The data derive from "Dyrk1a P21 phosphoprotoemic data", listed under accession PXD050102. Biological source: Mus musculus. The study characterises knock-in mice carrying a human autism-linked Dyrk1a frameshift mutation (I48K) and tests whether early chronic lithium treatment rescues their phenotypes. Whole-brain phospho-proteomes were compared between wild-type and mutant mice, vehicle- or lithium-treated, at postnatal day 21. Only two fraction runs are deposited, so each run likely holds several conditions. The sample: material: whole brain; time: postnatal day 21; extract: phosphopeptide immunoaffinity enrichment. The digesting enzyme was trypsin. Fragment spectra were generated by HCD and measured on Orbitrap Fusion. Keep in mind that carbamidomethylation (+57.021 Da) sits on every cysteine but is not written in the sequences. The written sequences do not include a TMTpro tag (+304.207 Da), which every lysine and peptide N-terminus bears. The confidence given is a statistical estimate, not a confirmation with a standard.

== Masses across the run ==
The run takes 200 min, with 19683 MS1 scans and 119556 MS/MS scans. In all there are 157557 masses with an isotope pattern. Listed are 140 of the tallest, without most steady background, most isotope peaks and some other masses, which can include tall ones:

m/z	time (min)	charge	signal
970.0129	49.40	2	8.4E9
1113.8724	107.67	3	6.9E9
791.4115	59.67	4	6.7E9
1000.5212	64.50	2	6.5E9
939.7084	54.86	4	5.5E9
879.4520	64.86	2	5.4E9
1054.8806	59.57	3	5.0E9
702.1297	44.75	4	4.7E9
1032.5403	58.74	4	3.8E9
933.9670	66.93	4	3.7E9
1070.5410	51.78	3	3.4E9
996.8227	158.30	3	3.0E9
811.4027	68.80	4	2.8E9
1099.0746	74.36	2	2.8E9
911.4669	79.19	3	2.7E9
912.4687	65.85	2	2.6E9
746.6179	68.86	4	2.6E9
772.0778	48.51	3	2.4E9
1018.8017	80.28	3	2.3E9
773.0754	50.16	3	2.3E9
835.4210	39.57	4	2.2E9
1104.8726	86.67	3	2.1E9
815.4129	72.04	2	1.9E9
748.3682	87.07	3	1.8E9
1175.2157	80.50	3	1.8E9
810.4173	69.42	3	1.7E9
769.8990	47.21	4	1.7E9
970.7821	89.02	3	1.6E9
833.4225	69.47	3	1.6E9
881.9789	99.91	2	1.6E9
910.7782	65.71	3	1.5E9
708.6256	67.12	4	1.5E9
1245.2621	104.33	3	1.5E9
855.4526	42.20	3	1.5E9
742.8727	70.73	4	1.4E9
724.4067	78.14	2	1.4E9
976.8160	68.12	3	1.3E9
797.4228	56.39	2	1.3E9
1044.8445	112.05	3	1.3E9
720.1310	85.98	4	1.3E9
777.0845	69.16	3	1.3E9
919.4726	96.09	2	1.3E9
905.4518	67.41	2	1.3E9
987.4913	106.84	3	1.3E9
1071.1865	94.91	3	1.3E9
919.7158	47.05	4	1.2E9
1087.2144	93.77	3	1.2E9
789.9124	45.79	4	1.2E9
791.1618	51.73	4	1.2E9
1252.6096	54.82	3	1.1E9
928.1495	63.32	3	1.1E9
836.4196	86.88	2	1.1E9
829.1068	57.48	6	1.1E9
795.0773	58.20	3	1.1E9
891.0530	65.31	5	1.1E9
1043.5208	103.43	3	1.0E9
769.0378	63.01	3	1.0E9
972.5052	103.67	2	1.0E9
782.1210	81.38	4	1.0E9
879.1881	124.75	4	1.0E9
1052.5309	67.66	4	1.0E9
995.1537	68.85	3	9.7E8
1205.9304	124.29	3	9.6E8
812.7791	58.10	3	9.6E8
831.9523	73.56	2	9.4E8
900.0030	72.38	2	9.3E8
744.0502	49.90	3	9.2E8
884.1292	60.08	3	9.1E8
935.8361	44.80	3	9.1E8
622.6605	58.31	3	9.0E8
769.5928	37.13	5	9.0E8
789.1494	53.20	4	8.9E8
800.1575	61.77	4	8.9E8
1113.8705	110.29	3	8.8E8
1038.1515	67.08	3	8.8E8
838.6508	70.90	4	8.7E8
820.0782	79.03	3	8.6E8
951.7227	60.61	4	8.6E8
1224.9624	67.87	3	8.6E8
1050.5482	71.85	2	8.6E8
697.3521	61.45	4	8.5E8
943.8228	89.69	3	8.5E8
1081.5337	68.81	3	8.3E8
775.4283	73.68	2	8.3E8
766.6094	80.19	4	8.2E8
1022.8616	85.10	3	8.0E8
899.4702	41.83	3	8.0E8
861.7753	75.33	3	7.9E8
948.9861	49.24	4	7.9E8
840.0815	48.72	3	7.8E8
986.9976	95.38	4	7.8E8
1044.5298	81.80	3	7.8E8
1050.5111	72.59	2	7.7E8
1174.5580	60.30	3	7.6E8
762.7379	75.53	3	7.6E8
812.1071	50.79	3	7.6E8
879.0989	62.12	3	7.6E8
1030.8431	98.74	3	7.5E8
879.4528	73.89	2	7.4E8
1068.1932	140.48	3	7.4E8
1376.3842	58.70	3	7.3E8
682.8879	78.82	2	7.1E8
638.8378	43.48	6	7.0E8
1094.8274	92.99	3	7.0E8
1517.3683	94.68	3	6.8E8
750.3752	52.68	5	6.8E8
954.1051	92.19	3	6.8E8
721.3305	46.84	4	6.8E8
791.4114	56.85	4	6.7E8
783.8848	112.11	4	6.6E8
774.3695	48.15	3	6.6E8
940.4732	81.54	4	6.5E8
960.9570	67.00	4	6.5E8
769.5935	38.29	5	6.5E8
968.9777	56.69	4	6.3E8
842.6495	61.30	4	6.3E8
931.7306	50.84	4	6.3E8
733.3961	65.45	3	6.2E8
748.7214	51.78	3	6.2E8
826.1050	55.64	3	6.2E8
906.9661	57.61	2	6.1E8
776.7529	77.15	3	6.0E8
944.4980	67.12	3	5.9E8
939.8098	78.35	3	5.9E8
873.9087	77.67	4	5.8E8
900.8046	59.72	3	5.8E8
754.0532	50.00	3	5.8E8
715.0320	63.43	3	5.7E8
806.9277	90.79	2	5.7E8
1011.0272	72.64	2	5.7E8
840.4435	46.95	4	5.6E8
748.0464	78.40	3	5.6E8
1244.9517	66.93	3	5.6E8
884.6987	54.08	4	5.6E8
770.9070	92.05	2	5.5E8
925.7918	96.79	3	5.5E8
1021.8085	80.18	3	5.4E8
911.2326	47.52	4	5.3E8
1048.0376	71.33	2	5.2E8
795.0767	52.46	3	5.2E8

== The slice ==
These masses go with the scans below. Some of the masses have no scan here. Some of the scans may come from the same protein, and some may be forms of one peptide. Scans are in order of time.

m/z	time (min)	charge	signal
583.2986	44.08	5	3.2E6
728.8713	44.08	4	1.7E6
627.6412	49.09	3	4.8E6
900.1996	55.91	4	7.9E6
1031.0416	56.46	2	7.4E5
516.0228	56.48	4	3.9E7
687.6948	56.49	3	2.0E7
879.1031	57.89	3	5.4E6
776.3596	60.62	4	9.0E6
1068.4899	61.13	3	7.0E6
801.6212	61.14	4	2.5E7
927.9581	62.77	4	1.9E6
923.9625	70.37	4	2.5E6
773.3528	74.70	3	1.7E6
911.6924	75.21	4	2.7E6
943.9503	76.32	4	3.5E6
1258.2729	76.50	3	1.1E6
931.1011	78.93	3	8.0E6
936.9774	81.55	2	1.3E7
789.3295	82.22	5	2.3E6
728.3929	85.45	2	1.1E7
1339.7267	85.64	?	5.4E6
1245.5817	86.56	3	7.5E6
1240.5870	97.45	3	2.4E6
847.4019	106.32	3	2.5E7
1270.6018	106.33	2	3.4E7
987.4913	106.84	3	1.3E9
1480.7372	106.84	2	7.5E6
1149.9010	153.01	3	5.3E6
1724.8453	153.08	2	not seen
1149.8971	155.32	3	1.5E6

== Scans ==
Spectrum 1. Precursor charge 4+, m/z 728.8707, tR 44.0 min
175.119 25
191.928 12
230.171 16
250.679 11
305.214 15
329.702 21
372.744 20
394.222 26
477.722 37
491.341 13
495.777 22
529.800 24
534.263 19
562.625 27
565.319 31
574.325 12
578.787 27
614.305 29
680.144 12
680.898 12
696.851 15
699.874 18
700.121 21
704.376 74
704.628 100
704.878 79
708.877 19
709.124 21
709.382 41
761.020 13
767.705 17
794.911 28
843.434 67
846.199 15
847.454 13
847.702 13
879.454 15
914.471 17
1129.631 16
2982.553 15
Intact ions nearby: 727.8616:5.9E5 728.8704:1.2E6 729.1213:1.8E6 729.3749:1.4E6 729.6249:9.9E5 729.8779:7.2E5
Candidates:
- RQS(+79.97)ESIAAPPVASEDMDKHR	almost certain, 99%
Protein: DmX-like protein 2 (Dmxl2, Q8BPN8)
Ions assigned: 175.12 y1; 305.21 cleaved tag; 329.70 b3-H3PO4 2+; 372.74 y3 2+; 394.22 b4-H3PO4 2+; 477.72 b5-H2O 2+; 495.78 y5 2+; 529.80 b7-H3PO4 2+; 534.26 b6-H2O 2+; 562.63 y12 3+; 565.32 b8-H3PO4 2+; 578.79 b7 2+; 614.31 b8 2+; 696.85 y9 2+; 704.38 p-H3PO4 4+; 704.63 p-H3PO4 4+ isotope; 704.88 p-H3PO4 4+ 2nd isotope; 794.91 y11 2+; 843.43 y12 2+; 914.47 y14 2+; 1129.63 b8-H3PO4

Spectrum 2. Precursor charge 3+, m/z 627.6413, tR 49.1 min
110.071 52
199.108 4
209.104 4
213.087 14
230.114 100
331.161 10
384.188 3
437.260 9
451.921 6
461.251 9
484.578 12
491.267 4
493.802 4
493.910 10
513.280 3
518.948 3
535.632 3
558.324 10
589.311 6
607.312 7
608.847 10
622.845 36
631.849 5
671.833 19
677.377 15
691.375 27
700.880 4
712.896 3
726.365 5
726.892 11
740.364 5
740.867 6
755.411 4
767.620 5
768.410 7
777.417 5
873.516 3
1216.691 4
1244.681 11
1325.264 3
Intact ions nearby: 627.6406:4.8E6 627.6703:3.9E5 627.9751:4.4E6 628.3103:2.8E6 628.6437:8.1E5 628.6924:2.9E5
Candidates:
- LRTES(+79.97)IEEHATPN	more likely than not, 65%
- LRT(+79.97)ESIEEHATPN	less likely, 30%
Protein: DmX-like protein 2 (Dmxl2, Q8BPN8)
Ions assigned (top candidate): 110.07 H immonium; 199.11 internal TP; 209.10 internal HA; 213.09 y2-NH3; 230.11 y2; 331.16 y3; 384.19 y4-H2O; 437.26 b5-H3PO4 2+; 493.80 b6-H3PO4 2+; 558.32 b7-H3PO4 2+; 607.31 b7 2+; 622.85 b8-H3PO4 2+; 671.83 b8 2+; 691.38 b9-H3PO4 2+; 726.89 b10-H3PO4 2+; 740.36 b9 2+; 740.87 b9 2+ isotope; 777.42 b11-H3PO4 2+; 873.52 b5-H3PO4; 1244.68 b8-H3PO4

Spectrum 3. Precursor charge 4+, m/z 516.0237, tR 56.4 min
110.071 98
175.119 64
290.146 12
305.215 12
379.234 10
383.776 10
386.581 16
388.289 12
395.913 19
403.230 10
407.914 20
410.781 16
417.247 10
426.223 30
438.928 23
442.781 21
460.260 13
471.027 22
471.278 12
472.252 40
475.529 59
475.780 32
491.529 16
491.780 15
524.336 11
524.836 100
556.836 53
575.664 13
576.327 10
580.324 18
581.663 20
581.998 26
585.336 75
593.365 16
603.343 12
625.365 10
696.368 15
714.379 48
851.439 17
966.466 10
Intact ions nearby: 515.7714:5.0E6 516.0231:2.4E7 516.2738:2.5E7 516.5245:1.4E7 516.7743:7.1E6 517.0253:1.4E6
Candidates:
- M(+15.99)KLDHELS(+79.97)LDR	almost certain, 99%
Protein: DmX-like protein 2 (Dmxl2, Q8BPN8)
Ions assigned: 110.07 H immonium; 175.12 y1; 290.15 y2; 305.22 cleaved tag; 403.23 y3; 417.25 b5 3+; 426.22 y7-H3PO4 2+; 442.78 b2 2+; 460.26 b6 3+; 472.25 y4-H3PO4; 491.53 p-H3PO4 4+; 491.78 p-H3PO4 4+ isotope; 556.84 b4 2+; 585.34 y5-H3PO4; 625.37 b5 2+; 714.38 y6-H3PO4; 851.44 y7-H3PO4; 966.47 y8-H3PO4

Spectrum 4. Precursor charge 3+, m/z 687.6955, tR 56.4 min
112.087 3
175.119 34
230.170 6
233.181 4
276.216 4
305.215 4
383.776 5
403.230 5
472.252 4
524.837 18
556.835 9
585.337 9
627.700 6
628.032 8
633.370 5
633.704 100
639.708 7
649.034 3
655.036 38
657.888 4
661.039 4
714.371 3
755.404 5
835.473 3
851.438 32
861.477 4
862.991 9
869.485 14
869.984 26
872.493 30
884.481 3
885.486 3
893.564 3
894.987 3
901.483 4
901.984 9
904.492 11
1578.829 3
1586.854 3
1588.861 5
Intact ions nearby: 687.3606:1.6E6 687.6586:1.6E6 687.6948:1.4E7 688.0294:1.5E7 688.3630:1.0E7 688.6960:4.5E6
Same neutral mass as scan 3, at another charge and at about the same time. The peaks in common include that scan's b4 2+, y1 and y3.
Candidates:
- M(+15.99)KLDHELS(+79.97)LDR	almost certain, 99%
Protein: DmX-like protein 2 (Dmxl2, Q8BPN8)
Ions assigned: 112.09 R-NH3 immonium; 175.12 y1; 305.22 cleaved tag; 403.23 y3; 472.25 y4-H3PO4; 556.84 b4 2+; 585.34 y5-H3PO4; 655.04 p-H3PO4 3+; 714.37 y6-H3PO4; 851.44 y7-H3PO4; 894.99 b10-H3PO4 2+

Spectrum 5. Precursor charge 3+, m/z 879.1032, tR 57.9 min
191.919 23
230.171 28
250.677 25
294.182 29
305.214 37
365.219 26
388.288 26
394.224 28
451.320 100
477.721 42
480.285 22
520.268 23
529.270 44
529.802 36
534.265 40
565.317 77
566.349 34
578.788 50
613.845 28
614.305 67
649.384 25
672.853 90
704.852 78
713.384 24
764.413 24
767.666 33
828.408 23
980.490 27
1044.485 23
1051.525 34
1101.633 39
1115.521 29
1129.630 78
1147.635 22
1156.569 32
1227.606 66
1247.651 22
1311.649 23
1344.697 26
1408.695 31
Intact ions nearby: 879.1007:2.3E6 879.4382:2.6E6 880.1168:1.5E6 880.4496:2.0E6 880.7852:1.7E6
Relative to scan 1, the neutral mass is about 277.17 Da lighter. Recurring here: scan 1's b7 2+ and b8 2+. Moved by the same mass, divided by the ion's charge: that scan's y12 2+ to 704.85 (y10 2+ here).
Candidates:
- RQS(+79.97)ESIAAPPVASEDM(+15.99)DK	more likely than not, 75%
- RQSES(+79.97)IAAPPVASEDM(+15.99)DK	less likely, 25%
Protein: DmX-like protein 2 (Dmxl2, Q8BPN8)
Ions assigned (top candidate): 294.18 internal PPV; 305.21 cleaved tag; 365.22 internal APPV; 394.22 b4-H3PO4 2+; 451.32 y1; 477.72 b5-H2O 2+; 529.80 b7-H3PO4 2+; 534.27 b6-H2O 2+; 565.32 b8-H3PO4 2+; 566.35 y2; 578.79 b7 2+; 613.85 b9-H3PO4 2+; 614.31 b8 2+; 649.38 y3-CH4SO; 672.85 y10-CH4SO 2+; 704.85 y10 2+; 713.38 y3; 764.41 y4-CH4SO; 828.41 y4; 980.49 y6-CH4SO; 1044.49 y6; 1051.53 y7-CH4SO; 1115.52 y7; 1129.63 b8-H3PO4; 1156.57 b7; 1227.61 b8; 1247.65 y9-CH4SO; 1311.65 y9; 1344.70 y10-CH4SO; 1408.70 y10

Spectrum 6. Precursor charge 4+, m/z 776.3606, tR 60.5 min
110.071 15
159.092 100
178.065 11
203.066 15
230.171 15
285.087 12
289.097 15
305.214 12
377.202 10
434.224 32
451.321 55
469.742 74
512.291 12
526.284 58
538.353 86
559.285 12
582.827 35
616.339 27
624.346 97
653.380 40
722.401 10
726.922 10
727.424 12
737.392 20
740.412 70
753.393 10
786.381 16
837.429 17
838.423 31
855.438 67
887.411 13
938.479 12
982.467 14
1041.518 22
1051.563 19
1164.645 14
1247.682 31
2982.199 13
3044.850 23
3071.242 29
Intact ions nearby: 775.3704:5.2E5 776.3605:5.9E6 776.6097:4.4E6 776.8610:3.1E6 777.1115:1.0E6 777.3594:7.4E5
Candidates:
- SSHHNALLT(+79.97)PESDCQWDSDSK	almost certain, 99%
Protein: DmX-like protein 2 (Dmxl2, Q8BPN8)
Ions assigned: 110.07 H immonium; 159.09 W immonium; 203.07 internal SD; 289.10 internal CQ; 305.21 cleaved tag; 377.20 b4 2+; 434.22 b5 2+; 451.32 y1; 469.74 b6 2+; 526.28 b7 2+; 538.35 y2; 582.83 b8 2+; 616.34 b3; 624.35 b9-H3PO4 2+; 653.38 y3; 722.40 y4-H2O; 737.39 b11-H3PO4 2+; 740.41 y4; 753.39 b4; 786.38 b11 2+; 837.43 y5-H2O; 855.44 y5; 887.41 b13 2+; 938.48 b6; 982.47 b15-H3PO4 2+; 1041.52 y6; 1051.56 b7; 1164.65 b8; 1247.68 b9-H3PO4

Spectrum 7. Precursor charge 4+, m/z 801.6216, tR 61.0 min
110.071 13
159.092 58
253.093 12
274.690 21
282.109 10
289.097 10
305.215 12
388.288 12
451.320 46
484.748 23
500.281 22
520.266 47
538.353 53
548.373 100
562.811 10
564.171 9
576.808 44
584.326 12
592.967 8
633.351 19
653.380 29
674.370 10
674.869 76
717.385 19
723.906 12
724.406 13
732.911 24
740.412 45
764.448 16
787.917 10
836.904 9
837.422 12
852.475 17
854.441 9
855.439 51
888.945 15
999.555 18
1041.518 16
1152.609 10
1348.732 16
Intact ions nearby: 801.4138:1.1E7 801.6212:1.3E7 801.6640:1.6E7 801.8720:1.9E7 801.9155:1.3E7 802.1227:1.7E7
Compared with scan 6, the neutral mass is about 101.04 Da heavier. Shared peaks include that scan's y1, y2, y3, y4, y5 and y6. Moved by the same mass, divided by the ion's charge: scan 6's b3 to 717.39 (b4 here), b4 to 854.44 (b5 here), b5 2+ to 484.75 (b6 2+ here), b6 2+ to 520.27 (b7 2+ here), b7 to 1152.61 (b8 here).
Candidates:
- TSSHHNALLT(+79.97)PESDCQWDSDSK	almost certain, 99%
Protein: DmX-like protein 2 (Dmxl2, Q8BPN8)
Ions assigned: 110.07 H immonium; 159.09 W immonium; 289.10 internal CQ; 305.22 cleaved tag; 451.32 y1; 484.75 b6 2+; 520.27 b7 2+; 538.35 y2; 576.81 b8 2+; 633.35 b9 2+; 653.38 y3; 674.87 b10-H3PO4 2+; 717.39 b4; 740.41 y4; 787.92 b12-H3PO4 2+; 836.90 b12 2+; 837.42 y5-H2O; 854.44 b5; 855.44 y5; 888.95 b14-H3PO4 2+; 1041.52 y6; 1152.61 b8; 1348.73 b10-H3PO4

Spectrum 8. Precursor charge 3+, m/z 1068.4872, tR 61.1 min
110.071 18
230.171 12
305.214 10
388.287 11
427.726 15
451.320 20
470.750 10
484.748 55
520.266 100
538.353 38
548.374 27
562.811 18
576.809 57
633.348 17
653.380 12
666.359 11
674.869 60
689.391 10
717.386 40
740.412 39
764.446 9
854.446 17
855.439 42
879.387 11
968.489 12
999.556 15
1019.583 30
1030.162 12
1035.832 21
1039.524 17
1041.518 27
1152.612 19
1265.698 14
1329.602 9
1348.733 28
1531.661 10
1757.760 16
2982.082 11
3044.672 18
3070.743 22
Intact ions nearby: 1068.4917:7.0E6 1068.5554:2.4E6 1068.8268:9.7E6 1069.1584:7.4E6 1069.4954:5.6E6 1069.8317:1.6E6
Same neutral mass as scan 7, at another charge and at about the same time. The peaks in common include that scan's b8 2+, b9 2+, y1, y2, y3, y4, y5 and y6.
Candidates:
- TSSHHNALLT(+79.97)PESDCQWDSDSK	almost certain, 99%
Protein: DmX-like protein 2 (Dmxl2, Q8BPN8)
Ions assigned: 110.07 H immonium; 305.21 cleaved tag; 427.73 b5 2+; 451.32 y1; 484.75 b6 2+; 520.27 b7 2+; 538.35 y2; 576.81 b8 2+; 633.35 b9 2+; 653.38 y3; 674.87 b10-H3PO4 2+; 689.39 a4; 717.39 b4; 740.41 y4; 854.45 b5; 855.44 y5; 879.39 y12 2+; 968.49 b6; 1035.83 p-H3PO4 3+; 1039.52 b7; 1041.52 y6; 1152.61 b8; 1265.70 b9; 1329.60 y8; 1348.73 b10-H3PO4; 1531.66 y10; 1757.76 y12

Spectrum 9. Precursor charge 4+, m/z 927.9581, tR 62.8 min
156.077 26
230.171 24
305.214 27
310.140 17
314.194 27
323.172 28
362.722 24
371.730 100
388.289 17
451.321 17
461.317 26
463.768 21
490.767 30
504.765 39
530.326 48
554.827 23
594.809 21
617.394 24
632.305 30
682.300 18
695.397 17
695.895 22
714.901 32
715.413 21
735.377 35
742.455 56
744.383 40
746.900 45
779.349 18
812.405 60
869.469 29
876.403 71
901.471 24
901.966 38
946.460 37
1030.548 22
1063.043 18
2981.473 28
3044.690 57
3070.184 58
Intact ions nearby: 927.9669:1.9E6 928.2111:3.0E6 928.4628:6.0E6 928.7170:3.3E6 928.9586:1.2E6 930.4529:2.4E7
Candidates:
- RPTT(+79.97)PAPTPTT(+79.97)PPQPPDPSKPPPGPM(+15.99)QH	about even, 40%
- RPTT(+79.97)PAPT(+79.97)PTTPPQPPDPSKPPPGPM(+15.99)QH	less likely, 35%
- RPTT(+79.97)PAPTPT(+79.97)TPPQPPDPSKPPPGPM(+15.99)QH	less likely, 5%
Protein: E3 ubiquitin-protein ligase PPP1R11 (Ppp1r11, A5A4Y9), if the peptide is right
Ions assigned (top candidate): 156.08 y1; 305.21 cleaved tag; 310.14 internal PPD; 323.17 internal PPQ; 371.73 b4-H3PO4 2+; 461.32 b1; 504.77 b6 2+; 554.83 b8-H3PO4 2+; 594.81 b8-H2O 2+; 617.39 internal PSK; 632.31 internal PPQPPD; 682.30 y6; 714.90 y11-CH4SO 2+; 742.46 b4-H3PO4; 744.38 b11-H3PO4 2+; 746.90 y11 2+; 779.35 y7; 812.41 y8-CH4SO; 869.47 y14-CH4SO 2+; 876.40 y8; 901.47 y14 2+; 901.97 y14 2+ isotope

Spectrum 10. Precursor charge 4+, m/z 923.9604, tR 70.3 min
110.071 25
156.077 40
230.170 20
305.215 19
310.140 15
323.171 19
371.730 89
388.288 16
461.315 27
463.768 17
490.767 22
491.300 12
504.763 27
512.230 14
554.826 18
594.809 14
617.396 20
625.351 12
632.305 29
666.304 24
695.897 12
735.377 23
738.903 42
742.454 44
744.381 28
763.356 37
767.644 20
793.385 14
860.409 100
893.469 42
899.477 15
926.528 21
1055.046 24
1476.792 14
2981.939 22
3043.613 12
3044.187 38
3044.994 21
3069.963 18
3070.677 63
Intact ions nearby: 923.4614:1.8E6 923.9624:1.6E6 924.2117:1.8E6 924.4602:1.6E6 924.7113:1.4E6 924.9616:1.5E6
Candidates:
- RPTT(+79.97)PAPT(+79.97)PTTPPQPPDPSKPPPGPMQH	about even, 50%
- RPTT(+79.97)PAPTPTT(+79.97)PPQPPDPSKPPPGPMQH	less likely, 25%
- RPT(+79.97)TPAPT(+79.97)PTTPPQPPDPSKPPPGPMQH	less likely, 5%
Protein: E3 ubiquitin-protein ligase PPP1R11 (Ppp1r11, A5A4Y9), if the peptide is right
Ions assigned (top candidate): 110.07 H immonium; 156.08 y1; 305.22 cleaved tag; 310.14 internal PPD; 323.17 internal PPQ; 371.73 b4-H3PO4 2+; 461.32 b1; 504.76 b6 2+; 512.23 y4; 594.81 b8-H3PO4 2+; 617.40 internal PSK; 632.31 internal PPQPPD; 666.30 y6; 738.90 y11 2+; 742.45 b4-H3PO4; 744.38 b11-H3PO4 2+; 763.36 y7; 860.41 y8; 893.47 y14 2+; 899.48 p-H3PO4 4+; 926.53 internal PPDPSK; 1476.79 y11

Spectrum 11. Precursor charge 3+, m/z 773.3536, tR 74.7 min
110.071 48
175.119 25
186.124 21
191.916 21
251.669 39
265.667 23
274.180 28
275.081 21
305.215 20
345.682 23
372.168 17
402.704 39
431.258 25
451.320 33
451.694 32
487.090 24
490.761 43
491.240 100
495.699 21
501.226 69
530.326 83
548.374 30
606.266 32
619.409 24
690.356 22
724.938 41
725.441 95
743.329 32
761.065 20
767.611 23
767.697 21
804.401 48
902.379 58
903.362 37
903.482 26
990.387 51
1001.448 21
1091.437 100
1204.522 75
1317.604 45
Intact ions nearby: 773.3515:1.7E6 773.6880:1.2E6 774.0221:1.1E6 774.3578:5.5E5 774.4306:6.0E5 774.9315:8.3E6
Candidates:
- GS(+79.97)VCNVLLTSCHDGVCR	almost certain, 99%
Protein: DmX-like protein 2 (Dmxl2, Q8BPN8)
Ions assigned: 110.07 H immonium; 175.12 y1; 275.08 internal CN; 305.22 cleaved tag; 372.17 y6 2+; 431.26 b2-H3PO4; 491.24 y4; 495.70 y8 2+; 530.33 b3-H3PO4; 606.27 y5; 690.36 b4-H3PO4; 743.33 y6; 804.40 b5-H3PO4; 902.38 b5; 903.36 y7; 990.39 y8; 1001.45 b6; 1091.44 y9; 1204.52 y10; 1317.60 y11

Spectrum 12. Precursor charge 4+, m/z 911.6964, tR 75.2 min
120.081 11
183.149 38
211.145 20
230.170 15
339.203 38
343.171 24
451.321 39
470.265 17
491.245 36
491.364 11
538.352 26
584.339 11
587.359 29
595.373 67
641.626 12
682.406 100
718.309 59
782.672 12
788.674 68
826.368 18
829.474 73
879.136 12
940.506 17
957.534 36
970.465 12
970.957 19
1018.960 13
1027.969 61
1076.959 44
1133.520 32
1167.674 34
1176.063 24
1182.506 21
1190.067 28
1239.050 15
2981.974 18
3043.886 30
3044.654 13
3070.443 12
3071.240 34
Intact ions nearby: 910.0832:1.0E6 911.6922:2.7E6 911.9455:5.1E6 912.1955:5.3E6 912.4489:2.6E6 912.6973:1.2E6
Candidates:
- GRS(+79.97)PAQPADREEEDDDPNLPIQFSGSK	almost certain, 99%
Protein: Ubiquinol-cytochrome c reductase complex assembly factor 4 (Uqcc4, Q6RUT7)
Ions assigned: 120.08 F immonium; 183.15 internal LP-CO; 211.15 internal LP; 339.20 internal PIQ; 343.17 b3 2+; 451.32 y1; 470.27 y6-H2O 2+; 491.25 b6 2+; 538.35 y2; 584.34 y8 2+; 587.36 b3-H3PO4; 595.37 y3; 641.63 b14 3+; 682.41 y4; 718.31 b16 3+; 788.67 b18 3+; 826.37 b19 3+; 829.47 y5; 940.51 y6-NH3; 957.53 y6; 970.47 b15-H3PO4 2+; 1027.97 b16-H3PO4 2+; 1076.96 b16 2+; 1133.52 b18-H3PO4 2+; 1167.67 y8; 1182.51 b18 2+; 1190.07 b19-H3PO4 2+; 1239.05 b19 2+

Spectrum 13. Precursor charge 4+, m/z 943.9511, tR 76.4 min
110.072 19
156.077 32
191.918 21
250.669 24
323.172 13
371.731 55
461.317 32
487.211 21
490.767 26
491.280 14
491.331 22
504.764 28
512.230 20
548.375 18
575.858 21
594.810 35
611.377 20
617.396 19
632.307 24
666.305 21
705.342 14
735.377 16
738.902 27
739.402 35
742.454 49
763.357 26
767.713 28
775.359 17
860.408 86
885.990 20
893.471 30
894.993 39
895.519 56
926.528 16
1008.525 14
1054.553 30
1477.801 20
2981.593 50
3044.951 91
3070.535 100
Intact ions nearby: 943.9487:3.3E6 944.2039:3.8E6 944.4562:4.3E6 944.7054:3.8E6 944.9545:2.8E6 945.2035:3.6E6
Candidates:
- RPTT(+79.97)PAPT(+79.97)PTT(+79.97)PPQPPDPSKPPPGPMQH	more likely than not, 70%
- RPTT(+79.97)PAPT(+79.97)PT(+79.97)TPPQPPDPSKPPPGPMQH	less likely, 10%
- RPT(+79.97)TPAPT(+79.97)PTT(+79.97)PPQPPDPSKPPPGPMQH	less likely, 5%
Protein: E3 ubiquitin-protein ligase PPP1R11 (Ppp1r11, A5A4Y9)
Ions assigned (top candidate): 110.07 H immonium; 156.08 y1; 323.17 internal PPQ; 371.73 b4-H3PO4 2+; 461.32 b1; 504.76 b6 2+; 512.23 y4; 594.81 b8-H3PO4 2+; 617.40 internal PSK; 632.31 internal PPQPPD; 666.31 y6; 738.90 y11 2+; 739.40 y11 2+ isotope; 742.45 b4-H3PO4; 763.36 y7; 860.41 y8; 893.47 y14 2+; 926.53 internal PPDPSK; 1008.53 b6; 1054.55 y17 2+

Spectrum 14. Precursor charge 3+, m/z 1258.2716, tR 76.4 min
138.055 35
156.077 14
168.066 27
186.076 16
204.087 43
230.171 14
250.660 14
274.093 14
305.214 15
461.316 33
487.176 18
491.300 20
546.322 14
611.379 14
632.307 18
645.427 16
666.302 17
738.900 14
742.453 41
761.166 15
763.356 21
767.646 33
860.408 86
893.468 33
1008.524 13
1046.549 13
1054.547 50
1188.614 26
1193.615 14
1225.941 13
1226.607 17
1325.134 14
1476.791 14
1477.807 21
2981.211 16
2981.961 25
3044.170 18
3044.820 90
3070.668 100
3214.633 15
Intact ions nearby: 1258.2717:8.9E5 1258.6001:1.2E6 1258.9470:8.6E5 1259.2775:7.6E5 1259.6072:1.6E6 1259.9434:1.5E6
Candidates:
- RPTT(+79.97)PAPT(+79.97)PTT(+79.97)PPQPPDPSKPPPGPMQH	more likely than not, 65%
- RPT(+79.97)TPAPT(+79.97)PTT(+79.97)PPQPPDPSKPPPGPMQH	less likely, 10%
- RPTT(+79.97)PAPT(+79.97)PT(+79.97)TPPQPPDPSKPPPGPMQH	less likely, 5%
Protein: E3 ubiquitin-protein ligase PPP1R11 (Ppp1r11, A5A4Y9)
Ions assigned (top candidate): 156.08 y1; 305.21 cleaved tag; 461.32 b1; 632.31 internal PPQPPD; 666.30 y6; 738.90 y11 2+; 742.45 b4-H3PO4; 763.36 y7; 860.41 y8; 893.47 y14 2+; 1008.52 b6; 1054.55 y17 2+; 1188.61 b8-H3PO4; 1476.79 y11; 1477.81 y11 isotope

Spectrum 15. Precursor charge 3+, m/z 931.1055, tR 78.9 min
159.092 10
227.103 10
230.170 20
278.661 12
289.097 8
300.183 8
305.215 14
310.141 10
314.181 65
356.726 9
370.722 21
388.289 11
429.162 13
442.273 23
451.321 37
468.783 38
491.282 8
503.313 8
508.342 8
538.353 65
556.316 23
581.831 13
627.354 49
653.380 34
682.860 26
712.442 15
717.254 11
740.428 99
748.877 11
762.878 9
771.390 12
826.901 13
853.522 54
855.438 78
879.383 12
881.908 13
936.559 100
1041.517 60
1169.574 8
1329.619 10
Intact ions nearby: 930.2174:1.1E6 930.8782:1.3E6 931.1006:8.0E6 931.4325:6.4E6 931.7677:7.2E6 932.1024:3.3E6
Against scan 6, the neutral mass is about 311.12 Da lighter. Recurring here: scan 6's y1, y2, y3, y5 and y6. Moved by the same mass, divided by the ion's charge: scan 6's b4 to 442.27 (b1 here), b5 2+ to 278.66 (b2 2+ here), b6 to 627.35 (b3 here), b6 2+ to 314.18 (b3 2+ here), b7 2+ to 370.72 (b4 2+ here).
Candidates:
- HNALLT(+79.97)PESDCQWDSDSK	almost certain, 99%
Protein: DmX-like protein 2 (Dmxl2, Q8BPN8)
Ions assigned: 159.09 W immonium; 227.10 internal PE; 278.66 b2 2+; 289.10 internal CQ; 305.22 cleaved tag; 314.18 b3 2+; 370.72 b4 2+; 429.16 internal PESD; 442.27 b1; 451.32 y1; 468.78 b6-H3PO4 2+; 538.35 y2; 556.32 b2; 581.83 b8-H3PO4 2+; 627.35 b3; 653.38 y3; 682.86 b10-H3PO4 2+; 717.25 internal PESDCQ; 762.88 b11-H3PO4 2+; 826.90 b12-H3PO4 2+; 853.52 b5; 855.44 y5; 879.38 y12 2+; 936.56 b6-H3PO4; 1041.52 y6; 1169.57 y7

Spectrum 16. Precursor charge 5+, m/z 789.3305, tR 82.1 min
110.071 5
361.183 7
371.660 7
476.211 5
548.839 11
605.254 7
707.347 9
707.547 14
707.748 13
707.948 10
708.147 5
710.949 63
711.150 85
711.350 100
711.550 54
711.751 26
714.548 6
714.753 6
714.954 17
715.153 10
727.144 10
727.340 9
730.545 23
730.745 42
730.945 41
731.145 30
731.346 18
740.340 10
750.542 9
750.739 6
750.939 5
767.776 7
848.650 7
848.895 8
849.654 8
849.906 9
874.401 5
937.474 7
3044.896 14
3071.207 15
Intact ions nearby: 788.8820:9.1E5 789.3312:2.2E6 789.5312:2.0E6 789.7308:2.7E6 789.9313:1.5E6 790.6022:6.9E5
Candidates:
- MKLDHELS(+79.97)LDRES(+79.97)EAGTGS(+79.97)S(+79.97)EHEDGER	less likely, 20%
- MKLDHELS(+79.97)LDRES(+79.97)EAGT(+79.97)GSS(+79.97)EHEDGER	less likely, 10%
- MKLDHELS(+79.97)LDRESEAGT(+79.97)GS(+79.97)S(+79.97)EHEDGER	less likely, 10%
- MKLDHELSLDRES(+79.97)EAGT(+79.97)GS(+79.97)S(+79.97)EHEDGER	less likely, 10%
Protein: DmX-like protein 2 (Dmxl2, Q8BPN8), if the peptide is right
Ions assigned (top candidate): 110.07 H immonium; 361.18 y3; 371.66 y6 2+; 476.21 y4; 548.84 b4 2+; 605.25 y5

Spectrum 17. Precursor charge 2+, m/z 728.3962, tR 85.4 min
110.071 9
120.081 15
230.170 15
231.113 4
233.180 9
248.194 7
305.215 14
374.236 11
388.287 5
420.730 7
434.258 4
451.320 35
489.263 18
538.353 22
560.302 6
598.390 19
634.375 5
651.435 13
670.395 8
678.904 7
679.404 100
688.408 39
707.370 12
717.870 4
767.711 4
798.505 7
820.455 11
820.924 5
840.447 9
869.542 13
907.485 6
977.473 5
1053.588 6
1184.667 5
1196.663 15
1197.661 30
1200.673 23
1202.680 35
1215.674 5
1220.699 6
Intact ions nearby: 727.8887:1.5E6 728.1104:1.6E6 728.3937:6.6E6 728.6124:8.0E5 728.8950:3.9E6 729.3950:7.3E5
Candidates:
- S(+79.97)DAFLSK	almost certain, 99%
Protein: DmX-like protein 2 (Dmxl2, Q8BPN8)
Ions assigned: 120.08 F immonium; 305.22 cleaved tag; 451.32 y1; 489.26 b2-H3PO4; 538.35 y2; 560.30 b3-H3PO4; 651.44 y3; 679.40 p-H3PO4 2+; 707.37 b4-H3PO4; 798.51 y4; 820.46 b5-H3PO4; 869.54 y5; 907.49 b6-H3PO4

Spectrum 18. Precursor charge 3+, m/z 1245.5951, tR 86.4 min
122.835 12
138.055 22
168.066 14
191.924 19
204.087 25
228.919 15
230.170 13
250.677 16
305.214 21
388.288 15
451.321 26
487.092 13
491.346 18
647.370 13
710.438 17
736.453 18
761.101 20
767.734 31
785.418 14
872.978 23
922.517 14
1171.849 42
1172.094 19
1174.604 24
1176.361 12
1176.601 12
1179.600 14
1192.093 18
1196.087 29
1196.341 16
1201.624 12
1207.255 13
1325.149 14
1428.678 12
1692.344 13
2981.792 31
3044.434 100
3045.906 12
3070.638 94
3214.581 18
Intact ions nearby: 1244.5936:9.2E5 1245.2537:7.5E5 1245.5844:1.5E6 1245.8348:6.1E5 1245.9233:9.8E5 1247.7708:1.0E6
Candidates:
- NLDSS(+79.97)PETSSSM(+15.99)SS(+79.97)VPHSSSIANLQTASK selected as M+1	less likely, 10%
- NLDS(+79.97)S(+79.97)PETSSSM(+15.99)SSVPHSSSIANLQTASK selected as M+1	less likely, 5%
- NLDSS(+79.97)PETSSS(+79.97)M(+15.99)SSVPHSSSIANLQTASK selected as M+1	less likely, 5%
- NLDSS(+79.97)PETSS(+79.97)SM(+15.99)SSVPHSSSIANLQTASK selected as M+1	less likely, 5%
Protein: DmX-like protein 2 (Dmxl2, Q8BPN8), if the peptide is right
Ions assigned (top candidate): 305.21 cleaved tag; 451.32 y1; 647.37 b3; 710.44 y4; 872.98 y14 2+; 922.52 y15 2+

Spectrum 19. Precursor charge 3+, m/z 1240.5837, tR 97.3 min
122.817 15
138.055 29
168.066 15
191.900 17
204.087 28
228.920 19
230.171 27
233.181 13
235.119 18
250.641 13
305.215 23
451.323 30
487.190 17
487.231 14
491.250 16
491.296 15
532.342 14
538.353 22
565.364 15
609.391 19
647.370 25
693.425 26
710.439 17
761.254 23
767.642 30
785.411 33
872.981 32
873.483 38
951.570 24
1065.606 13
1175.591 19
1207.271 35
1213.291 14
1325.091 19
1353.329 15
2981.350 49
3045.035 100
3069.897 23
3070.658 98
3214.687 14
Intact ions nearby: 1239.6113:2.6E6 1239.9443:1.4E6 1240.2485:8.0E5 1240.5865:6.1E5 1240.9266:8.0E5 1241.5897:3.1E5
Candidates:
- NLDS(+79.97)S(+79.97)PETSSSMSSVPHSSSIANLQTASK selected as M+2	less likely, 15%
- NLDSS(+79.97)PETSS(+79.97)SMSSVPHSSSIANLQTASK selected as M+2	less likely, 10%
- NLDSS(+79.97)PETSSS(+79.97)MSSVPHSSSIANLQTASK selected as M+2	less likely, 10%
- NLDSS(+79.97)PETS(+79.97)SSMSSVPHSSSIANLQTASK selected as M+2	less likely, 10%
Protein: DmX-like protein 2 (Dmxl2, Q8BPN8), if the peptide is right
Ions assigned (top candidate): 305.22 cleaved tag; 451.32 y1; 532.34 b2; 538.35 y2; 609.39 y3; 647.37 b3; 710.44 y4; 872.98 y14 2+; 873.48 y14 2+ isotope

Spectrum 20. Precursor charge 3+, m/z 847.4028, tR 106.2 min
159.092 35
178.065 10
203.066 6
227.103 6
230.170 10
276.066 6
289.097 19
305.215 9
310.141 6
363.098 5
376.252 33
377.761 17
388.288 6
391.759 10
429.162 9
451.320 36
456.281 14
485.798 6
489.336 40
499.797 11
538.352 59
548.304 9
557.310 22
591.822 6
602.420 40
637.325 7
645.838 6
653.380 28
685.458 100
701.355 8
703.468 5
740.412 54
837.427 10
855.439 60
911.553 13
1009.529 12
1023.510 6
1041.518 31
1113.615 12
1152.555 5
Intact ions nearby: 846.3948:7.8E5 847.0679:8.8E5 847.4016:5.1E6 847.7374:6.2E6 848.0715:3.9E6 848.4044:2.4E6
Against scan 15, the neutral mass is about 251.11 Da lighter. Shared peaks include that scan's y1, y2, y3, y5 and y6. Moved by the same mass: scan 15's b3 to 376.25 (b1 here), b5 to 602.42 (b3 here).
Candidates:
- ALLT(+79.97)PESDCQWDSDSK	almost certain, 99%
Protein: DmX-like protein 2 (Dmxl2, Q8BPN8)
Ions assigned: 159.09 W immonium; 203.07 internal SD; 227.10 internal PE; 276.07 internal DC; 289.10 internal CQ; 305.22 cleaved tag; 363.10 internal SDC; 376.25 b1; 429.16 internal PESD; 451.32 y1; 489.34 b2; 538.35 y2; 602.42 b3; 653.38 y3; 685.46 b4-H3PO4; 740.41 y4; 837.43 y5-H2O; 855.44 y5; 911.55 b6-H3PO4; 1009.53 b6; 1023.51 y6-H2O; 1041.52 y6; 1113.62 b8-H3PO4; 1152.56 y7-NH3

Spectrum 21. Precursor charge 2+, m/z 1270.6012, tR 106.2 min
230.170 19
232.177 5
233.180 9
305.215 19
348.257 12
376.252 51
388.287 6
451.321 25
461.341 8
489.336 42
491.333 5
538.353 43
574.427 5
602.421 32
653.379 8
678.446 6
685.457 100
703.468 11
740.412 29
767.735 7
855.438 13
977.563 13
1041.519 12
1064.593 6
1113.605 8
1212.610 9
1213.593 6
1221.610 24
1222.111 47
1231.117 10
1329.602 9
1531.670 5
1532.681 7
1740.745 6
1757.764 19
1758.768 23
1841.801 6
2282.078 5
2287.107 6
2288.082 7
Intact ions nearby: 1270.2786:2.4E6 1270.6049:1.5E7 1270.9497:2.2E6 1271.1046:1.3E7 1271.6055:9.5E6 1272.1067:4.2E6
The same neutral mass as scan 20, at another charge and at about the same time. Recurring here: that scan's b2, b3, y1, y2, y3, y4, y5 and y6.
Candidates:
- ALLT(+79.97)PESDCQWDSDSK	almost certain, 99%
Protein: DmX-like protein 2 (Dmxl2, Q8BPN8)
Ions assigned: 305.22 cleaved tag; 348.26 a1; 376.25 b1; 451.32 y1; 461.34 a2; 489.34 b2; 538.35 y2; 574.43 a3; 602.42 b3; 653.38 y3; 685.46 b4-H3PO4; 740.41 y4; 855.44 y5; 1041.52 y6; 1113.61 b8-H3PO4; 1221.61 p-H3PO4 2+; 1222.11 p-H3PO4 2+ isotope; 1329.60 y8; 1531.67 y10; 1532.68 y10 isotope; 1740.75 y12-NH3; 1757.76 y12; 1758.77 y12 isotope

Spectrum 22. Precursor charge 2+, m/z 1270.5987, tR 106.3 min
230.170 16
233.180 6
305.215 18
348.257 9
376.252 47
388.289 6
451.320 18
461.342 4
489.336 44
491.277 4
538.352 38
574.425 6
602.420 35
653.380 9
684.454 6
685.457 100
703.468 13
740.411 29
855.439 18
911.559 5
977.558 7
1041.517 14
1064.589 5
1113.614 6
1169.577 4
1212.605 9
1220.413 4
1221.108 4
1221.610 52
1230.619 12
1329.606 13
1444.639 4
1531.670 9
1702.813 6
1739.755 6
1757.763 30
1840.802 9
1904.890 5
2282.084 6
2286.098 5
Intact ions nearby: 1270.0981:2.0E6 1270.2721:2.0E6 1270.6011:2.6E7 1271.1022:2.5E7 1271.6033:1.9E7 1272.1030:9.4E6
The same neutral mass as scan 20, in a different charge state and at about the same time. Shared peaks include that scan's b2, b3, y1, y2, y3, y4, y5 and y6.
Candidates:
- ALLT(+79.97)PESDCQWDSDSK	almost certain, 98%
Protein: DmX-like protein 2 (Dmxl2, Q8BPN8)
Ions assigned: 305.22 cleaved tag; 348.26 a1; 376.25 b1; 451.32 y1; 461.34 a2; 489.34 b2; 538.35 y2; 574.43 a3; 602.42 b3; 653.38 y3; 685.46 b4-H3PO4; 740.41 y4; 855.44 y5; 911.56 b6-H3PO4; 1041.52 y6; 1113.61 b8-H3PO4; 1169.58 y7; 1221.61 p-H3PO4 2+; 1329.61 y8; 1444.64 y9; 1531.67 y10; 1702.81 b12-H3PO4; 1739.76 y12-H2O; 1757.76 y12; 1840.80 y13-H3PO4

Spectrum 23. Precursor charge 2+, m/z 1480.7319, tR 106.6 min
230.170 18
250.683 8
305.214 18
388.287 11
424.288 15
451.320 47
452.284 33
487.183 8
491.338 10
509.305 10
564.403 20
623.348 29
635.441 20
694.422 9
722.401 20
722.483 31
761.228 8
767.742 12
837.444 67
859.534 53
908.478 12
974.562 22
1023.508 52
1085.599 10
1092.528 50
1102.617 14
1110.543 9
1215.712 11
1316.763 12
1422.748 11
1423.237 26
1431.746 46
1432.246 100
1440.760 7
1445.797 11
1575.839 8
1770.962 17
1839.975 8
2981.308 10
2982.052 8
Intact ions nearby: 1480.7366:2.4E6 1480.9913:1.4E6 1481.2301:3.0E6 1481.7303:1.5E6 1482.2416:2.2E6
Candidates:
- FGNVDADS(+79.97)PVEETIQDHSALK	almost certain, 99%
Protein: DmX-like protein 2 (Dmxl2, Q8BPN8)
Ions assigned: 305.21 cleaved tag; 424.29 a1; 451.32 y1; 452.28 b1; 509.31 b2; 564.40 y2; 623.35 b3; 635.44 y3; 837.44 b5; 859.53 y5; 908.48 b6; 974.56 y6; 1023.51 b7; 1085.60 y7-NH3; 1092.53 b8-H3PO4; 1102.62 y7; 1215.71 y8; 1316.76 y9; 1431.75 p-H3PO4 2+; 1432.25 p-H3PO4 2+ isotope; 1445.80 y10; 1770.96 y13; 1839.98 y14-H3PO4

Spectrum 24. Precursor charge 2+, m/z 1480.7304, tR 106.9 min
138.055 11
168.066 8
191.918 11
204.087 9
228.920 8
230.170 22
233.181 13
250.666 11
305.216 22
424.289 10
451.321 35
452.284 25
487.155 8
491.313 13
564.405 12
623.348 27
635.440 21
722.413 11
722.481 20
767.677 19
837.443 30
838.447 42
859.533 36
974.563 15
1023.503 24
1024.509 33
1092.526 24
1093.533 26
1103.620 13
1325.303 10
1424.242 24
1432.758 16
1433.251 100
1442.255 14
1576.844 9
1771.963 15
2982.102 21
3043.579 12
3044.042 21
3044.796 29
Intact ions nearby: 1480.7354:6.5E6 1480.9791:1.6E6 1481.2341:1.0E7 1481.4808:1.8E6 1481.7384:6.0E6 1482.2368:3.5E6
The same precursor as scan 23 and at about the same time. The peaks in common include that scan's b3, b5, b7, y1, y2, y3, y5 and y6.
Candidates:
- FGNVDADS(+79.97)PVEETIQDHSALK	highly likely, 90%
- FGNVDADSPVEET(+79.97)IQDHSALK	less likely, 10%
Protein: DmX-like protein 2 (Dmxl2, Q8BPN8)
Ions assigned (top candidate): 305.22 cleaved tag; 424.29 a1; 451.32 y1; 452.28 b1; 564.41 y2; 623.35 b3; 635.44 y3; 722.41 b4; 722.48 y4; 837.44 b5; 859.53 y5; 974.56 y6; 1023.50 b7; 1092.53 b8-H3PO4; 1093.53 b8-H3PO4 isotope

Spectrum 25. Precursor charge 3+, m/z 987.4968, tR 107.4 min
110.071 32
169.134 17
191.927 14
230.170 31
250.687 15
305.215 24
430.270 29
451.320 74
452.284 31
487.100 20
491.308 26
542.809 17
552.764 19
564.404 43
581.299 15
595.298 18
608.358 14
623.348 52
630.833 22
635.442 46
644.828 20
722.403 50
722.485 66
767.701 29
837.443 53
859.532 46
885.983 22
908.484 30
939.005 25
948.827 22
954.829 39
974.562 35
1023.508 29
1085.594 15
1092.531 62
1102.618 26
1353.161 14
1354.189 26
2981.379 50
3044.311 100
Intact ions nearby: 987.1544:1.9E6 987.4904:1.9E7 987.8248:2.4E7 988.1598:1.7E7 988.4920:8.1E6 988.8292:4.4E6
The same neutral mass as scan 23, in a different charge state. The peaks in common include scan 23's b6, b7, y1, y2, y3, y5, y6 and y7.
Candidates:
- FGNVDADS(+79.97)PVEETIQDHSALK	almost certain, 99%
Protein: DmX-like protein 2 (Dmxl2, Q8BPN8)
Ions assigned: 110.07 H immonium; 305.22 cleaved tag; 430.27 y5 2+; 451.32 y1; 452.28 b1; 542.81 y7-H2O 2+; 564.40 y2; 608.36 y8 2+; 623.35 b3; 635.44 y3; 837.44 b5; 859.53 y5; 885.98 y13 2+; 908.48 b6; 954.83 p-H3PO4 3+; 974.56 y6; 1023.51 b7; 1085.59 y7-NH3; 1092.53 b8-H3PO4; 1102.62 y7

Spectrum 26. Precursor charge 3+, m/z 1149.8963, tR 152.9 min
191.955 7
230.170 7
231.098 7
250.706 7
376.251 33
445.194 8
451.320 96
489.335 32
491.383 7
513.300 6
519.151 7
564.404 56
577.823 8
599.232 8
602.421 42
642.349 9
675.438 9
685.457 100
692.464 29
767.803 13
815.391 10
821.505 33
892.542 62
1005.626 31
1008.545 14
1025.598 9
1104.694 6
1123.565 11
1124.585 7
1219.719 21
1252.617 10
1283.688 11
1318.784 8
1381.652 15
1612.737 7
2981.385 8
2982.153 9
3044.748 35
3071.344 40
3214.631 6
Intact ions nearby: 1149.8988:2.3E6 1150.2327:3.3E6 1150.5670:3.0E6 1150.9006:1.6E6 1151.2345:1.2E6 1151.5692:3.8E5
Candidates:
- ALLT(+79.97)PQDEECADGDTEVDVIAEQLK	almost certain, 99%
Protein: DmX-like protein 2 (Dmxl2, Q8BPN8)
Ions assigned: 231.10 internal TE; 376.25 b1; 445.19 internal DTEV; 451.32 y1; 489.34 b2; 564.40 y2; 599.23 internal PQDEE; 602.42 b3; 675.44 y3-NH3; 685.46 b4-H3PO4; 692.46 y3; 821.51 y4; 892.54 y5; 1005.63 y6; 1008.55 b6; 1025.60 b7-H3PO4; 1104.69 y7; 1123.57 b7; 1219.72 y8; 1252.62 b8; 1283.69 b9-H3PO4; 1318.78 y9; 1381.65 b9; 1612.74 b11

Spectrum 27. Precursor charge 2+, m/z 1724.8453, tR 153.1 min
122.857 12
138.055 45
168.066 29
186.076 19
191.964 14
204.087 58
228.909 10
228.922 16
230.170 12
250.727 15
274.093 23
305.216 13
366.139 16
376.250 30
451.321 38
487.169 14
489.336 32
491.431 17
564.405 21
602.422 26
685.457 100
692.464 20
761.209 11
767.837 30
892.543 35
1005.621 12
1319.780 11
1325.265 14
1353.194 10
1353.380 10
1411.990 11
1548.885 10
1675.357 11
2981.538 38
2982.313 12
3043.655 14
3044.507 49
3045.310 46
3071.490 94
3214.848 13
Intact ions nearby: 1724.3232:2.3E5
Candidates:
- ALLT(+79.97)PQDEECADGDTEVDVIAEQLK selected as M+1	highly likely, 85%
Protein: DmX-like protein 2 (Dmxl2, Q8BPN8)
Ions assigned: 305.22 cleaved tag; 376.25 b1; 451.32 y1; 489.34 b2; 564.41 y2; 602.42 b3; 685.46 b4-H3PO4; 692.46 y3; 892.54 y5; 1005.62 y6; 1548.89 y11; 1675.36 p-H3PO4 2+

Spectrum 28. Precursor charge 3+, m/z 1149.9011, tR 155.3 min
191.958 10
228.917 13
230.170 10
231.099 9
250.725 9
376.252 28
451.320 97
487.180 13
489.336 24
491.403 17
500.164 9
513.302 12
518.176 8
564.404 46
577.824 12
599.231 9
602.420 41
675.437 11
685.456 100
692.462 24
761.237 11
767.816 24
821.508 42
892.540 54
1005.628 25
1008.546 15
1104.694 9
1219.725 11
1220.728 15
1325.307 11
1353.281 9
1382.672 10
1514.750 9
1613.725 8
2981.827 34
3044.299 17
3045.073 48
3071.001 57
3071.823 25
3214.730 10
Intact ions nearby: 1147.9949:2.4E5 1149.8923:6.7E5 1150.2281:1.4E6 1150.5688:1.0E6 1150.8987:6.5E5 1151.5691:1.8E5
Same precursor as scan 26, but 2 min later. Recurring here: that scan's y1, y2, y3, y4, y5, y6, y7 and y8.
Candidates:
- ALLT(+79.97)PQDEECADGDTEVDVIAEQLK	almost certain, 99%
Protein: DmX-like protein 2 (Dmxl2, Q8BPN8)
Ions assigned: 231.10 internal TE; 376.25 b1; 451.32 y1; 489.34 b2; 564.40 y2; 599.23 internal PQDEE; 602.42 b3; 675.44 y3-NH3; 685.46 b4-H3PO4; 692.46 y3; 821.51 y4; 892.54 y5; 1005.63 y6; 1008.55 b6; 1104.69 y7; 1219.73 y8; 1220.73 y8 isotope; 1514.75 b11-H3PO4

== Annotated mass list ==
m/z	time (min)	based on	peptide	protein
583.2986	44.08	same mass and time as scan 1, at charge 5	RQS(+79.97)ESIAAPPVASEDMDKHR	Dmxl2
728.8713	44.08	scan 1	RQS(+79.97)ESIAAPPVASEDMDKHR	Dmxl2
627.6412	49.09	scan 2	LRTES(+79.97)IEEHATPN (site uncertain)	Dmxl2
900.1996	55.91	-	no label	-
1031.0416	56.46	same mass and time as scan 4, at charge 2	M(+15.99)KLDHELS(+79.97)LDR	Dmxl2
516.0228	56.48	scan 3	M(+15.99)KLDHELS(+79.97)LDR	Dmxl2
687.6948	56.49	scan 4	M(+15.99)KLDHELS(+79.97)LDR	Dmxl2
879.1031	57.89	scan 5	RQS(+79.97)ESIAAPPVASEDM(+15.99)DK (site uncertain)	Dmxl2
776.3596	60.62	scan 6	SSHHNALLT(+79.97)PESDCQWDSDSK	Dmxl2
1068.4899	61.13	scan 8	TSSHHNALLT(+79.97)PESDCQWDSDSK	Dmxl2
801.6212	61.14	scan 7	TSSHHNALLT(+79.97)PESDCQWDSDSK	Dmxl2
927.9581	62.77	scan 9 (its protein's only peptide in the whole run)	RPTT(+79.97)PAPTPTT(+79.97)PPQPPDPSKPPPGPM(+15.99)QH (only a guess)	Ppp1r11, if the peptide is right (rests on one peptide)
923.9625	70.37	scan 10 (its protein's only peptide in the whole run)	RPTT(+79.97)PAPT(+79.97)PTTPPQPPDPSKPPPGPMQH (uncertain)	Ppp1r11, if the peptide is right (rests on one peptide)
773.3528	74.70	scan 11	GS(+79.97)VCNVLLTSCHDGVCR	Dmxl2
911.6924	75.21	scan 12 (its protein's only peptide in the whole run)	GRS(+79.97)PAQPADREEEDDDPNLPIQFSGSK	Uqcc4 (rests on one peptide)
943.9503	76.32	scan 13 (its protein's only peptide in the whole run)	RPTT(+79.97)PAPT(+79.97)PTT(+79.97)PPQPPDPSKPPPGPMQH (site uncertain)	Ppp1r11 (rests on one peptide)
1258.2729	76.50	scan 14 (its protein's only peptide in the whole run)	RPTT(+79.97)PAPT(+79.97)PTT(+79.97)PPQPPDPSKPPPGPMQH (site uncertain)	Ppp1r11 (rests on one peptide)
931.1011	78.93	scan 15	HNALLT(+79.97)PESDCQWDSDSK	Dmxl2
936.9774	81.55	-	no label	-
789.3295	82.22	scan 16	MKLDHELS(+79.97)LDRES(+79.97)EAGTGS(+79.97)S(+79.97)EHEDGER (only a guess)	Dmxl2, if the peptide is right
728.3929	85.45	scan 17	S(+79.97)DAFLSK	Dmxl2
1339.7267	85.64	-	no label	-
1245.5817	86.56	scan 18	NLDSS(+79.97)PETSSSM(+15.99)SS(+79.97)VPHSSSIANLQTASK selected as M+1 (only a guess)	Dmxl2, if the peptide is right
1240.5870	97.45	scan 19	NLDS(+79.97)S(+79.97)PETSSSMSSVPHSSSIANLQTASK selected as M+2 (only a guess)	Dmxl2, if the peptide is right
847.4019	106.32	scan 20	ALLT(+79.97)PESDCQWDSDSK	Dmxl2
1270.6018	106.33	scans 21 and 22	ALLT(+79.97)PESDCQWDSDSK	Dmxl2
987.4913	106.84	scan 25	FGNVDADS(+79.97)PVEETIQDHSALK	Dmxl2
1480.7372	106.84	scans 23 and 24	FGNVDADS(+79.97)PVEETIQDHSALK	Dmxl2
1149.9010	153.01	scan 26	ALLT(+79.97)PQDEECADGDTEVDVIAEQLK	Dmxl2
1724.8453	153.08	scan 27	ALLT(+79.97)PQDEECADGDTEVDVIAEQLK selected as M+1	Dmxl2
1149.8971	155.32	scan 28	ALLT(+79.97)PQDEECADGDTEVDVIAEQLK	Dmxl2

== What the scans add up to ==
- Scans 1, 2, 3, 4, 5, 6, 7, 8, 11, 15, 17, 20, 21, 22, 23, 24, 25, 26, 27 and 28: 12 peptides of DmX-like protein 2 (Dmxl2, Q8BPN8). These scans cover residues 250-266, 444-454, 666-687, 1152-1158, 1281-1301, 2014-2038, 2296-2308 and 2392-2411 of its 3032 residues. Scans 16, 18 and 19 may belong here too.